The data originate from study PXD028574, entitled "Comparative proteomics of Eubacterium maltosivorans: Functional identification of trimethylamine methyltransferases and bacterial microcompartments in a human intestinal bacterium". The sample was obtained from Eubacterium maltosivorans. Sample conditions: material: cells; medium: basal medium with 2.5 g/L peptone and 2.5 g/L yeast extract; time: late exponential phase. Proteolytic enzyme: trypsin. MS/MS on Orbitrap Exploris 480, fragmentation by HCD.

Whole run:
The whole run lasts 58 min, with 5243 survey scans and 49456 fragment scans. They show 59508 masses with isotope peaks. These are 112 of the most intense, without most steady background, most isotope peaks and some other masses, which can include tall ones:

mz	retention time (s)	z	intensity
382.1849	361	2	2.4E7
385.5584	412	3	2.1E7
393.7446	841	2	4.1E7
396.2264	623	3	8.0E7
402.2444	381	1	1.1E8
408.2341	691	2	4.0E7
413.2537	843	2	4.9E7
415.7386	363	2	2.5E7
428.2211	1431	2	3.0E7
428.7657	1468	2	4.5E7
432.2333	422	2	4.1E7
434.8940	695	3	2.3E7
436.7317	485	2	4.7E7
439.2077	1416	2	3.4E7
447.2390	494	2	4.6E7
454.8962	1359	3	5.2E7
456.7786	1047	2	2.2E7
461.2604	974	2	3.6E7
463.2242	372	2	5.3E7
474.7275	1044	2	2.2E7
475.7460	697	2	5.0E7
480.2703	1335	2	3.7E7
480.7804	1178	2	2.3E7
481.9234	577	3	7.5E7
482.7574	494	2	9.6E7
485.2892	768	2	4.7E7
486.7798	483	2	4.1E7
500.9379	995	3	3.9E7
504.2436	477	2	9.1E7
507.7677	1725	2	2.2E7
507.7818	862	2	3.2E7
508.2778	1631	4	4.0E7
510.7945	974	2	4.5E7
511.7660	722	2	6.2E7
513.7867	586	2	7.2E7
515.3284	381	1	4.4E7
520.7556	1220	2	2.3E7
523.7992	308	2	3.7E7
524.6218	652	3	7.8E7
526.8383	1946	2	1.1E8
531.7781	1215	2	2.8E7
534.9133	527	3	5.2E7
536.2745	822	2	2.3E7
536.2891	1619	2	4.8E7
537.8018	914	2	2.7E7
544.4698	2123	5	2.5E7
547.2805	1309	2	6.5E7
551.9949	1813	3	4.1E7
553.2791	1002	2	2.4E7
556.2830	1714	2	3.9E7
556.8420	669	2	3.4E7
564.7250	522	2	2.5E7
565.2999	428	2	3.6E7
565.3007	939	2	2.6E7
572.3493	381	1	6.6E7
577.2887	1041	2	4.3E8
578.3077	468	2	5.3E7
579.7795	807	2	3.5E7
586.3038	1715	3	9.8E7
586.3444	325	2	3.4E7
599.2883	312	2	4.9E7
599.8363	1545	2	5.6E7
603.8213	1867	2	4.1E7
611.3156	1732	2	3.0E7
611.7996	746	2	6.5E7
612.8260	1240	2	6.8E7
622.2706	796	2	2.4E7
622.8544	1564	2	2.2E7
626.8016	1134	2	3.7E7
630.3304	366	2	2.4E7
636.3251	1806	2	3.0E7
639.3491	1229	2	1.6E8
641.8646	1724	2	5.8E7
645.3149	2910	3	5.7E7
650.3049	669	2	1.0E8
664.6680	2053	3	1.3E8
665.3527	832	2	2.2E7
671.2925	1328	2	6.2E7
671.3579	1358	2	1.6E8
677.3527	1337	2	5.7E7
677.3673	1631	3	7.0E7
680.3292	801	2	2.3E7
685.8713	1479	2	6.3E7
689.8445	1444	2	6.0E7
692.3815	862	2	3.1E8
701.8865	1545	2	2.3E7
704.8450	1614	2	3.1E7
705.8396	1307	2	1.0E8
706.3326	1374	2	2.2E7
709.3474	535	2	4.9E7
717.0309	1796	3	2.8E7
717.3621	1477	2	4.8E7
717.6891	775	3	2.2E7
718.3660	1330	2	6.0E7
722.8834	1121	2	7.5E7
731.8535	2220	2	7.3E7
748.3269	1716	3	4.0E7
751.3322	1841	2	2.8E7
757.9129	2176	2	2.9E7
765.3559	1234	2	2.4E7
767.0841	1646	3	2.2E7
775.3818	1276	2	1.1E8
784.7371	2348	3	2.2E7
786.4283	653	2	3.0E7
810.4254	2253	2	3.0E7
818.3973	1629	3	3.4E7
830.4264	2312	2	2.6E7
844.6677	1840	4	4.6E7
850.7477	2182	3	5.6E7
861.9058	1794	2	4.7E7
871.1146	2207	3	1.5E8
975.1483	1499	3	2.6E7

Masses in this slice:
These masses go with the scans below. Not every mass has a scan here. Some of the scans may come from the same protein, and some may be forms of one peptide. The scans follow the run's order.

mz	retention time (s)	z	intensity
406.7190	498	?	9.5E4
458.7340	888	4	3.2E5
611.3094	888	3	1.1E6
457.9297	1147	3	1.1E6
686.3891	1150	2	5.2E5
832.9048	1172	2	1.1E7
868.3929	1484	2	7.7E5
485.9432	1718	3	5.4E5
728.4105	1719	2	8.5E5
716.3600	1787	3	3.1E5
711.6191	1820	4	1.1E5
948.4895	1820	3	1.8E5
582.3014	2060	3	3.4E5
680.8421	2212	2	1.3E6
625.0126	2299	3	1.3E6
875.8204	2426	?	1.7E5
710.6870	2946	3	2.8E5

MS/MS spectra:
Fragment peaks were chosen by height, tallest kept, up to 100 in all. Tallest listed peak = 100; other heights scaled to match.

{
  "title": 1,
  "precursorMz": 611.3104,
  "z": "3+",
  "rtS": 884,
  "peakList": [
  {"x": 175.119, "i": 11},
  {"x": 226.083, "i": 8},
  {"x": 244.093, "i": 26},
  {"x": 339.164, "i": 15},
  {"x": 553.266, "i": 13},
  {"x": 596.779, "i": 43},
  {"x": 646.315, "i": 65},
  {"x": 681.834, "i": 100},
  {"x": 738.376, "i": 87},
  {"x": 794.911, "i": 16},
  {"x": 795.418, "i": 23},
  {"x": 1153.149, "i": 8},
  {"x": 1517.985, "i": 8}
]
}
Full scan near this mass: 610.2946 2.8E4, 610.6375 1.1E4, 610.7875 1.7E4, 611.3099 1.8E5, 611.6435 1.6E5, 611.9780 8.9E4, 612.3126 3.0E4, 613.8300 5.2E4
Candidates:
1. ENILAVSEEEDSRGKR | 90%
Source protein: Small ribosomal subunit protein uS3 (rpsC, A0A4P9C8C9)
Annotation:
y12²⁺	681.83
y13²⁺	738.38
y11²⁺	646.32
y10²⁺	596.78
b2	244.09
y14²⁺ isotope	795.42
y14²⁺	794.91
b3-H2O	339.16
y9²⁺	553.27
y1	175.12
b2-H2O	226.08

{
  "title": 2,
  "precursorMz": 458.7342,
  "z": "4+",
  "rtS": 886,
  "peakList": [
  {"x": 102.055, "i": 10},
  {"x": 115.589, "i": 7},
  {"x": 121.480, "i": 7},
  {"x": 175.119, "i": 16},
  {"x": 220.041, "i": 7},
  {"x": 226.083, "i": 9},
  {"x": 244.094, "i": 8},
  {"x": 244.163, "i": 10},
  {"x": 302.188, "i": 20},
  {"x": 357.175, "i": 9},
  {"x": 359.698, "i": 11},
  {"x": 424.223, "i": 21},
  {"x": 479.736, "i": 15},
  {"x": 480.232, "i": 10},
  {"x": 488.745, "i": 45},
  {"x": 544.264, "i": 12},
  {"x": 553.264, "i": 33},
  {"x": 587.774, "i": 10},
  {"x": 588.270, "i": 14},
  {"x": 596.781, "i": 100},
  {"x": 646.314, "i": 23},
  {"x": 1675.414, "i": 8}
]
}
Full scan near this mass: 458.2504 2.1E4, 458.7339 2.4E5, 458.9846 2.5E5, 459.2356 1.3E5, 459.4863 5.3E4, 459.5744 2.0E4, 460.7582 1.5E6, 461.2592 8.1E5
The same neutral mass as scan 1, at another charge and at about the same time. Shared peaks include scan 1's b2, y1, y9²⁺, y10²⁺ and y11²⁺.
Candidates:
1. ENILAVSEEEDSRGKR | 99%
Source protein: Small ribosomal subunit protein uS3 (rpsC, A0A4P9C8C9)
Annotation:
y10²⁺	596.78
y8²⁺	488.75
y9²⁺	553.26
y11²⁺	646.31
y7²⁺	424.22
y5²⁺	302.19
y1	175.12
y8-H2O²⁺	479.74
y10-NH3²⁺	588.27
y9-H2O²⁺	544.26
y6²⁺	359.70
a1	102.06
y10-H2O²⁺	587.77
y8-NH3²⁺	480.23
b3	357.18
b2-H2O	226.08
b2	244.09

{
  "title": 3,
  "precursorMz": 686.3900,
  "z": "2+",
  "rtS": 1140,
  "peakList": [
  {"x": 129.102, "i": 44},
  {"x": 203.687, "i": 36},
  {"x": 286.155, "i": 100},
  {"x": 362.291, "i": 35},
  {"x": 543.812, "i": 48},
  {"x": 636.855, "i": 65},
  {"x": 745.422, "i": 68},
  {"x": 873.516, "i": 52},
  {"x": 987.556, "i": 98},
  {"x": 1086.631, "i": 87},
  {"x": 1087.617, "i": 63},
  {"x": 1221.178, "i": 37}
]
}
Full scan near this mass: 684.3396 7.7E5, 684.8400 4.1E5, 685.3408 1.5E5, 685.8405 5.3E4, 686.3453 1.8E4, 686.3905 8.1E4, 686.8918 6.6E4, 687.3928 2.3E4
Candidates:
1. VWVNKGEILTGR | 90%
Source protein: Small ribosomal subunit protein uS3 (rpsC, A0A4P9C8C9)
Annotation:
b2	286.16
y9	987.56
y10	1086.63
y7	745.42
y11²⁺	636.86
y8	873.52
y10²⁺	543.81

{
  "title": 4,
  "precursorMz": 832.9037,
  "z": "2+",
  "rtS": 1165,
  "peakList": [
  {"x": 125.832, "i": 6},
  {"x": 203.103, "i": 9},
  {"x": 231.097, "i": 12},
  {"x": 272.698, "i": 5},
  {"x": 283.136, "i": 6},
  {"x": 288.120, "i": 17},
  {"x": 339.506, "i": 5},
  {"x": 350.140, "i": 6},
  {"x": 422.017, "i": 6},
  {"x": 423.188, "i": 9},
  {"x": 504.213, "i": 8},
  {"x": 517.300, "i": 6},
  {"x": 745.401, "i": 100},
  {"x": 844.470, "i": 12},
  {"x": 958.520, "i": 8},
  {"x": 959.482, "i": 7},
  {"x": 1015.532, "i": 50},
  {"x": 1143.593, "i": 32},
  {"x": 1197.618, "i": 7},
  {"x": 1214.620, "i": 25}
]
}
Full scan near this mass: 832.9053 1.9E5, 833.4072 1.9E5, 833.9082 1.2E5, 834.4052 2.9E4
Candidates:
1. TEGYAQGNVPMQTLR | 99%
Source protein: Small ribosomal subunit protein uS3 (rpsC, A0A4P9C8C9)
Annotation:
y6	745.40
y9	1015.53
y10	1143.59
y11	1214.62
b3	288.12
b2	231.10
y7	844.47
a2	203.10
b5-H2O	504.21
y8	958.52

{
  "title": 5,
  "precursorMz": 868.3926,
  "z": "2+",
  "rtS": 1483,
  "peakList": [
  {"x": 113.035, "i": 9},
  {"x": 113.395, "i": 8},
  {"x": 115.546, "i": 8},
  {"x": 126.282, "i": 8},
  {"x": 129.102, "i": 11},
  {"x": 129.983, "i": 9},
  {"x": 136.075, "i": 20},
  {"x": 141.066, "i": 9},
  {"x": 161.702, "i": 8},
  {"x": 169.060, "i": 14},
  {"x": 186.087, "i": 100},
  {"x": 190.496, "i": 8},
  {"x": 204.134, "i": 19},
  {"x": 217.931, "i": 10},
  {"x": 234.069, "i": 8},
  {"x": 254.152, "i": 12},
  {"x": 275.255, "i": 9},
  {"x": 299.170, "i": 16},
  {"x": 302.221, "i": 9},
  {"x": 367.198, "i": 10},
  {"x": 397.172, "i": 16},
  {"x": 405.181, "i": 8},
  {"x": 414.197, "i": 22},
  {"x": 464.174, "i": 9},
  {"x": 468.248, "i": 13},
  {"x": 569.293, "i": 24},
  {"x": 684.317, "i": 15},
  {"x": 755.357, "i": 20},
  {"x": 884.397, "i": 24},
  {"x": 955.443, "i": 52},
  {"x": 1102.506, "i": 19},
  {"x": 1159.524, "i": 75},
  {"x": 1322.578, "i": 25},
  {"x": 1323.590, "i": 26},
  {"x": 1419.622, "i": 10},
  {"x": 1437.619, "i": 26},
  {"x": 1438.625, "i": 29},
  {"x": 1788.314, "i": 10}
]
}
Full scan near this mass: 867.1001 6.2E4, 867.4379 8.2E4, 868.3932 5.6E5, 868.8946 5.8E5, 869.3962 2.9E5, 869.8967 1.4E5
Candidates:
1. ANIDYGFAEADTTYGK | 99%
Source protein: Small ribosomal subunit protein uS3 (rpsC, A0A4P9C8C9)
Annotation:
b2	186.09
y11	1159.52
y9	955.44
y13 isotope	1438.63
y12 isotope	1323.59
y13	1437.62
y12	1322.58
y8	884.40
y5	569.29
b4	414.20
y7	755.36
imm(Y)	136.08
y10	1102.51
y2	204.13
b4-NH3	397.17
b3	299.17
y6	684.32
b2-NH3	169.06
y4	468.25
y1-H2O	129.10
y3	367.20

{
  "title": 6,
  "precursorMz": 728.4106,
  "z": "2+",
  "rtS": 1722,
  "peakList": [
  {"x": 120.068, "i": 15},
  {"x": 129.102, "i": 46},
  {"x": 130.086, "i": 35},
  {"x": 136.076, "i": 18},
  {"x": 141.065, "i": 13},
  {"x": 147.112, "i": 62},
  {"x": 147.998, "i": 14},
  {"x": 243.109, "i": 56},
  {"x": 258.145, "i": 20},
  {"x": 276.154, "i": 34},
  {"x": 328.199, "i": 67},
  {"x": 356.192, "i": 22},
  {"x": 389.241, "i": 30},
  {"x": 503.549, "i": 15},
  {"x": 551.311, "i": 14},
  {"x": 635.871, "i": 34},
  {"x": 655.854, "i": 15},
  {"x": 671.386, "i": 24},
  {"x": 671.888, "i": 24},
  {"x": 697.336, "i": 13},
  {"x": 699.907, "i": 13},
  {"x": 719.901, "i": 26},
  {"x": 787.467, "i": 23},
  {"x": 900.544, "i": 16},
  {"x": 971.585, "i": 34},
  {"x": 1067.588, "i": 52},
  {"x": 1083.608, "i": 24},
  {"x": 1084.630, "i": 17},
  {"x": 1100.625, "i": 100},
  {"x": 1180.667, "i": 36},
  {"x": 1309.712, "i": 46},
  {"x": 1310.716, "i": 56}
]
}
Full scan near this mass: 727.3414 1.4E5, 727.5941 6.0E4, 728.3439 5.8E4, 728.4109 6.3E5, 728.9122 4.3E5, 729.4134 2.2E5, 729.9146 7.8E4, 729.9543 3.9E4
Candidates:
1. GGAGIEALRLELEK | 99%
Source protein: Small ribosomal subunit protein uS3 (rpsC, A0A4P9C8C9)
Annotation:
y9	1100.63
a5	328.20
y1	147.11
b13 isotope	1310.72
b4	243.11
b11	1067.59
y1-H2O	129.10
b13	1309.71
b12	1180.67
y1-NH3	130.09
y8	971.59
y11²⁺	635.87
y2	276.15
y3	389.24
prec-NH3²⁺	719.90
y9-NH3	1083.61
y12²⁺ isotope	671.89
y12²⁺	671.39
y6	787.47
b5	356.19
y2-H2O	258.15
y7	900.54
y13²⁺	699.91

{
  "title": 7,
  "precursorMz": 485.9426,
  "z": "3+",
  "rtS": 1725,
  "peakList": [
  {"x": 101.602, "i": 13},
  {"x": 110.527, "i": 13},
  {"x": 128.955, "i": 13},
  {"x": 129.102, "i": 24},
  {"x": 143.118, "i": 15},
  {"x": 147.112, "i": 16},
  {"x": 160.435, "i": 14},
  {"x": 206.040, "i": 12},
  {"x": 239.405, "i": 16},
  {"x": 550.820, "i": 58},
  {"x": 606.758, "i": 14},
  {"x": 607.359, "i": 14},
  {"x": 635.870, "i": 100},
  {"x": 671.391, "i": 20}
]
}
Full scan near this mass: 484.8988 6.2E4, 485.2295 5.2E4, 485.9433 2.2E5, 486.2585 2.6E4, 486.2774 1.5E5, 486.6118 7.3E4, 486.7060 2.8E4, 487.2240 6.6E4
The same neutral mass as scan 6, in a different charge state and at about the same time. Shared peaks include that scan's y1, y11²⁺ and y12²⁺.
Candidates:
1. GGAGIEALRLELEK | 90%
Source protein: Small ribosomal subunit protein uS3 (rpsC, A0A4P9C8C9)
Annotation:
y11²⁺	635.87
y9²⁺	550.82
y1-H2O	129.10
y12²⁺	671.39
y1	147.11
y10²⁺	607.36

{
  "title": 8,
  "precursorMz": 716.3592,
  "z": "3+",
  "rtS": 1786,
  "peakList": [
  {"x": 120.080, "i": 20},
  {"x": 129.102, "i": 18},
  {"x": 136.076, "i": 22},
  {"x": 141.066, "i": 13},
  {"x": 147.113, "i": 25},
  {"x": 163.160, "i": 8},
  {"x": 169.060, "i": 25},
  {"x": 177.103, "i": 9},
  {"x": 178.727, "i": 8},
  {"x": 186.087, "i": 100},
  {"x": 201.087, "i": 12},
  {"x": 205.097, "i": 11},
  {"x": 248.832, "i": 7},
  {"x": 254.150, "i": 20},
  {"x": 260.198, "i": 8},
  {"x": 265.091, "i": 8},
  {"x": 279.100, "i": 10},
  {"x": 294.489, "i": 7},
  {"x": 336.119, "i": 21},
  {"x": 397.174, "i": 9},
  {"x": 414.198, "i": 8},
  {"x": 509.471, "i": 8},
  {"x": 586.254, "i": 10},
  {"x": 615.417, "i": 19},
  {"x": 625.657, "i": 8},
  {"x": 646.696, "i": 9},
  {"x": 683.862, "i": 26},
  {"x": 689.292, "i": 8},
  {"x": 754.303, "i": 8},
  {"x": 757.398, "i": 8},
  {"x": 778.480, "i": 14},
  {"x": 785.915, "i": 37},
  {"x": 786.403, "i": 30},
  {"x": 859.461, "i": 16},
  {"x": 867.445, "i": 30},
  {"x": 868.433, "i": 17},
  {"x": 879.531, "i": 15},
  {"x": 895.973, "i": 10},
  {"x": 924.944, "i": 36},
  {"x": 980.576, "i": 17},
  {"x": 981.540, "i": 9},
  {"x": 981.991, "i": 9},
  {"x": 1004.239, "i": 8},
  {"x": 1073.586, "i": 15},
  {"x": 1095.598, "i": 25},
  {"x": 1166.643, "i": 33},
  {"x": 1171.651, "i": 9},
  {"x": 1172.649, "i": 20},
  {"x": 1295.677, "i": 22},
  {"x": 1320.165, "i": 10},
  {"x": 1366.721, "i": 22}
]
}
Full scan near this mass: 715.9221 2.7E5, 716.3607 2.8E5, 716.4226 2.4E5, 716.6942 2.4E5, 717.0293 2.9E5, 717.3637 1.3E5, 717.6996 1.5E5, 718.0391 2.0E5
Against scan 5, this peptide measures about 411.29 Da heavier. The peaks in common include that scan's b2 and b4. Shifted by that mass: scan 5's y2 to 615.42 (y6 here), y3 to 778.48 (y7 here), y4 to 879.53 (y8 here), y5 to 980.58 (y9 here), y6 to 1095.60 (y10 here).
Candidates:
1. ANIDYGFAEADTTYGKLGIK | 99%
Source protein: Small ribosomal subunit protein uS3 (rpsC, A0A4P9C8C9)
Annotation:
b2	186.09
y15²⁺	785.92
y17²⁺	924.94
y11	1166.64
y16²⁺	867.45
y13²⁺	683.86
y1	147.11
y10	1095.60
b2-NH3	169.06
imm(Y)	136.08
y13	1366.72
y12	1295.68
internal DYG	336.12
imm(F)	120.08
y6	615.42
y1-H2O	129.10
y9	980.58
y8	879.53
y7	778.48
internal AE	201.09
internal GF	205.10
internal GF-CO	177.10
b4-NH3	397.17
b4	414.20
y14²⁺	757.40
y2	260.20

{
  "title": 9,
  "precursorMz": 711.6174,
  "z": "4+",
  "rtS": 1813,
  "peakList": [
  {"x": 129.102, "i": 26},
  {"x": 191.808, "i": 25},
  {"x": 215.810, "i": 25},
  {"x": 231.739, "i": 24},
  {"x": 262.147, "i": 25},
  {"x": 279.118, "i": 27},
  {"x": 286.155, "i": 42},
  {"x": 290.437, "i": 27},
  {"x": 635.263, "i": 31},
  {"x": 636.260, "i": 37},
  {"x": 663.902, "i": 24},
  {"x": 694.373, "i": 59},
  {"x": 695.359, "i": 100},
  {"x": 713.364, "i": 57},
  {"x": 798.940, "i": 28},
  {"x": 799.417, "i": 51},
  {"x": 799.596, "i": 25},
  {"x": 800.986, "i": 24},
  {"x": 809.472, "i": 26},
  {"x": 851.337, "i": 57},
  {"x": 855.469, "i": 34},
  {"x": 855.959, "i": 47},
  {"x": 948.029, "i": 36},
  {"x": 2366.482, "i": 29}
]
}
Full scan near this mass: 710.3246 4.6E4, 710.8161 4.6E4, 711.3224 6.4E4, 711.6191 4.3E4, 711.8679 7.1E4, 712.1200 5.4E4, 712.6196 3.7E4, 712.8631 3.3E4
Candidates:
1. VWVNKGEILTGRENILAVSEEEDSR | 90%
Source protein: Small ribosomal subunit protein uS3 (rpsC, A0A4P9C8C9)
Annotation:
y7	851.34
b2	286.16
b15²⁺	855.47
y5	635.26

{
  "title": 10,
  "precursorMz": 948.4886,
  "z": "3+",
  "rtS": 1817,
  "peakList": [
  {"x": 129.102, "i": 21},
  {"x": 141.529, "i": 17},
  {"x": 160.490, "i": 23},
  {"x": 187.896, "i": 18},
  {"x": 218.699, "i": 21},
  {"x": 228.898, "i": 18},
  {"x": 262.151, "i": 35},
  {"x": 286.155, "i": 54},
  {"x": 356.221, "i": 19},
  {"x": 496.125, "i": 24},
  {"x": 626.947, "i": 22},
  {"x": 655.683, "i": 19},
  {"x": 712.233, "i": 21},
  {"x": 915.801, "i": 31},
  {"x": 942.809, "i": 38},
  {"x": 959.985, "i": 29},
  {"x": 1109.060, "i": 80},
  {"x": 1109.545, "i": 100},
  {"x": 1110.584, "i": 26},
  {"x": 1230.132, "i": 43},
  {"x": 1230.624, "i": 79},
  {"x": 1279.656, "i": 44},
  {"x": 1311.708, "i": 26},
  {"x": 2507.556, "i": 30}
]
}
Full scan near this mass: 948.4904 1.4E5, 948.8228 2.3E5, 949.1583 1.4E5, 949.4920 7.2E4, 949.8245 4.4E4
Candidates:
1. VWVNKGEILTGRENILAVSEEEDSR | 60%
2. something unlisted | 40%
Source protein: Small ribosomal subunit protein uS3 (rpsC, A0A4P9C8C9), if the peptide is right
Annotation:
y20²⁺	1109.06
y22²⁺ isotope	1230.62
b2	286.16
y23²⁺	1279.66
y22²⁺	1230.13
prec-NH3³⁺	942.81
y2	262.15
internal EIL	356.22

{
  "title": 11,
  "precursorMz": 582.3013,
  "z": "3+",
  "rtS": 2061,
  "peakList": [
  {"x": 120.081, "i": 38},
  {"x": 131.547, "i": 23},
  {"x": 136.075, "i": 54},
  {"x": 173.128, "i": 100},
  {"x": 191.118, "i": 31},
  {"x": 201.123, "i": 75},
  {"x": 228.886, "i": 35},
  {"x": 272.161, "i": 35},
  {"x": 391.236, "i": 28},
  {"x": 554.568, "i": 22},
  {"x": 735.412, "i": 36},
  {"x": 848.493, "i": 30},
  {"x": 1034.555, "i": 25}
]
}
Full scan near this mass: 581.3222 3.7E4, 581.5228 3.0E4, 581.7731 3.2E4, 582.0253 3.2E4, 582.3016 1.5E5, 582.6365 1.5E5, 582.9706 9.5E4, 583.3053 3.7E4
Candidates:
1. SLAFYEDALGFKEVR | 90%
Source protein: Aldoketomutase (gloA, A0A4P9C6D6)
Annotation:
a2	173.13
b2	201.12
imm(Y)	136.08
imm(F)	120.08
y6	735.41
b3	272.16
y7	848.49
y9	1034.56

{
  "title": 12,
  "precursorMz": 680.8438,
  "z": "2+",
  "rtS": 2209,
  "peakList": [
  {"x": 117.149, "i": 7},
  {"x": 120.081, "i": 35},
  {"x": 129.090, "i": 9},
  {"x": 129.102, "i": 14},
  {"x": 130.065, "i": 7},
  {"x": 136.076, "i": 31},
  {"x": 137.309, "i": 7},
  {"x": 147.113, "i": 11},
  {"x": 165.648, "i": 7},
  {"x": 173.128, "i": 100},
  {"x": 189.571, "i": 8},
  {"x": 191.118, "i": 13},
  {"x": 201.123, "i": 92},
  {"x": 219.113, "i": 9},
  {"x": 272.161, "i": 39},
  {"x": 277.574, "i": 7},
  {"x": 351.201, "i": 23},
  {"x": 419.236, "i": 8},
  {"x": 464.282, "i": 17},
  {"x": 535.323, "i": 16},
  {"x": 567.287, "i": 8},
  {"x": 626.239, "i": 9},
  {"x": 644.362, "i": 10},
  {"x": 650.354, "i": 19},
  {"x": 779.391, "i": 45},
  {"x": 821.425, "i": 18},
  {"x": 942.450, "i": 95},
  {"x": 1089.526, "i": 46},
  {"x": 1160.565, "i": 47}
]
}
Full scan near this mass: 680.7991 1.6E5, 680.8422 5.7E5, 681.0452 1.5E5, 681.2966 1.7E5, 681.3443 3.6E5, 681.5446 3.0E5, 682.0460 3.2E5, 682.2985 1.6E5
Relative to scan 11, this peptide measures about 384.21 Da lighter. The peaks in common include that scan's b2 and b3. Shifted by that mass: that scan's y6 to 351.20 (y3 here), y7 to 464.28 (y4 here), y9 to 650.35 (y6 here).
Candidates:
1. SLAFYEDALGFK | 99%
Source protein: Aldoketomutase (gloA, A0A4P9C6D6)
Annotation:
a2	173.13
y8	942.45
b2	201.12
y10	1160.57
y9	1089.53
y7	779.39
b3	272.16
imm(F)	120.08
imm(Y)	136.08
y3	351.20
y6	650.35
y4	464.28
y5	535.32
y1-H2O	129.10
internal AF-CO	191.12
y1	147.11
internal AF	219.11
b4	419.24

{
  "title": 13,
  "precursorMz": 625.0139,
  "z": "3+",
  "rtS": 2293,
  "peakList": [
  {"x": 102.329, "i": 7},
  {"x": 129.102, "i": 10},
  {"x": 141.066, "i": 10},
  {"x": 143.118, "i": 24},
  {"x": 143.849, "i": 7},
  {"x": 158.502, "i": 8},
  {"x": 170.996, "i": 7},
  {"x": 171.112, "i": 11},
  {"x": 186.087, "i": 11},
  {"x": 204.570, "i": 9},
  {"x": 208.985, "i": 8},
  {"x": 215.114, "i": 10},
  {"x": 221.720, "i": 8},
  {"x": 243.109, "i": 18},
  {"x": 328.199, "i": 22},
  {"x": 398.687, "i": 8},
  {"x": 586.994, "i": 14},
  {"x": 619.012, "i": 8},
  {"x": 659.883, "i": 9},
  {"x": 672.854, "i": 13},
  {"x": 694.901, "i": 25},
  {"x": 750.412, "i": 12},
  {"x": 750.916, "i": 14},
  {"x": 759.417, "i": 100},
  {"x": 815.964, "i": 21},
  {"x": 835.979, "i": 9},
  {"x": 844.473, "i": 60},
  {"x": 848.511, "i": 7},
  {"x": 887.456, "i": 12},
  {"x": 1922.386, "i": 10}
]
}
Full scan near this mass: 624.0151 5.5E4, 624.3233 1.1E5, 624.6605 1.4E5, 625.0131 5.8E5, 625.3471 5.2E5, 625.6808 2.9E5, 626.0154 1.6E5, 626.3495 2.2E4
Against scan 7, the neutral mass is about 417.21 Da heavier. Shifted by that mass, divided by the ion's charge: scan 7's y9²⁺ to 759.42 (y13²⁺ here), y10²⁺ to 815.96 (y14²⁺ here), y11²⁺ to 844.47 (y15²⁺ here).
Candidates:
1. GGAGIEALRLELEKMTGK | 60%
2. something unlisted | 40%
Source protein: Small ribosomal subunit protein uS3 (rpsC, A0A4P9C8C9), if the peptide is right
Annotation:
y13²⁺	759.42
y15²⁺	844.47
y12²⁺	694.90
internal GI-CO	143.12
y14²⁺	815.96
b4	243.11
y13-H2O²⁺ isotope	750.92
y16³⁺	586.99
y13-H2O²⁺	750.41
b3	186.09
internal GI	171.11
y1-H2O	129.10
a4	215.11
prec-H2O³⁺	619.01

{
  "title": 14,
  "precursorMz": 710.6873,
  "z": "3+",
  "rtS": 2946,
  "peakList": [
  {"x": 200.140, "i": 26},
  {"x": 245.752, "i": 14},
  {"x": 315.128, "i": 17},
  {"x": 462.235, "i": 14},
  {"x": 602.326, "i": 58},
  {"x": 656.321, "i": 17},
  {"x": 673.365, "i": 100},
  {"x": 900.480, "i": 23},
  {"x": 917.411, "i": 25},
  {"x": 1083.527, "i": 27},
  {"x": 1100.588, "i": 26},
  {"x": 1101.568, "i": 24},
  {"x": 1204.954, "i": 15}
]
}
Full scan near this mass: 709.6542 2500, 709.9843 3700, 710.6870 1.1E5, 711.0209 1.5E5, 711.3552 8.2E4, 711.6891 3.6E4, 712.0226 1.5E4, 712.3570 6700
Candidates:
1. NIDM(ox)DAQLIAENIAGQLER | 90%
Source protein: Small ribosomal subunit protein uS3 (rpsC, A0A4P9C8C9)
Annotation:
y6	673.37
y5	602.33
b10-H2O	1083.53
y10	1100.59
a2	200.14
b8	917.41
y8	900.48

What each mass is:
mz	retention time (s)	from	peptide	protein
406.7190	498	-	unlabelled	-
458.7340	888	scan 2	ENILAVSEEEDSRGKR	rpsC
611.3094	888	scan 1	ENILAVSEEEDSRGKR	rpsC
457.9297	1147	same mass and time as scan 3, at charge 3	VWVNKGEILTGR	rpsC
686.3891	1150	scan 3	VWVNKGEILTGR	rpsC
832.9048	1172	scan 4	TEGYAQGNVPMQTLR	rpsC
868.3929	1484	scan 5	ANIDYGFAEADTTYGK	rpsC
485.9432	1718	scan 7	GGAGIEALRLELEK	rpsC
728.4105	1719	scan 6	GGAGIEALRLELEK	rpsC
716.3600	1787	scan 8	ANIDYGFAEADTTYGKLGIK	rpsC
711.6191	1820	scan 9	VWVNKGEILTGRENILAVSEEEDSR	rpsC
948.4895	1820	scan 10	VWVNKGEILTGRENILAVSEEEDSR (uncertain)	rpsC, if the peptide is right
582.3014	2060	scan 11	SLAFYEDALGFKEVR	gloA
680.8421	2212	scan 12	SLAFYEDALGFK	gloA
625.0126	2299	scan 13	GGAGIEALRLELEKMTGK (uncertain)	rpsC, if the peptide is right
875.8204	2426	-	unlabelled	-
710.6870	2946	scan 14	NIDM(ox)DAQLIAENIAGQLER	rpsC

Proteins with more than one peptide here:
- Scans 1, 2, 3, 4, 5, 6, 7, 8, 9 and 14: 8 peptides of Small ribosomal subunit protein uS3 (rpsC, A0A4P9C8C9). These scans cover residues 80-93, 108-126 and 165-227 of its 240 residues. Scans 10 and 13 may belong here too.
- Scans 11 and 12: 2 peptides of Aldoketomutase (gloA, A0A4P9C6D6). These scans cover residues 19-33 of its 128 residues.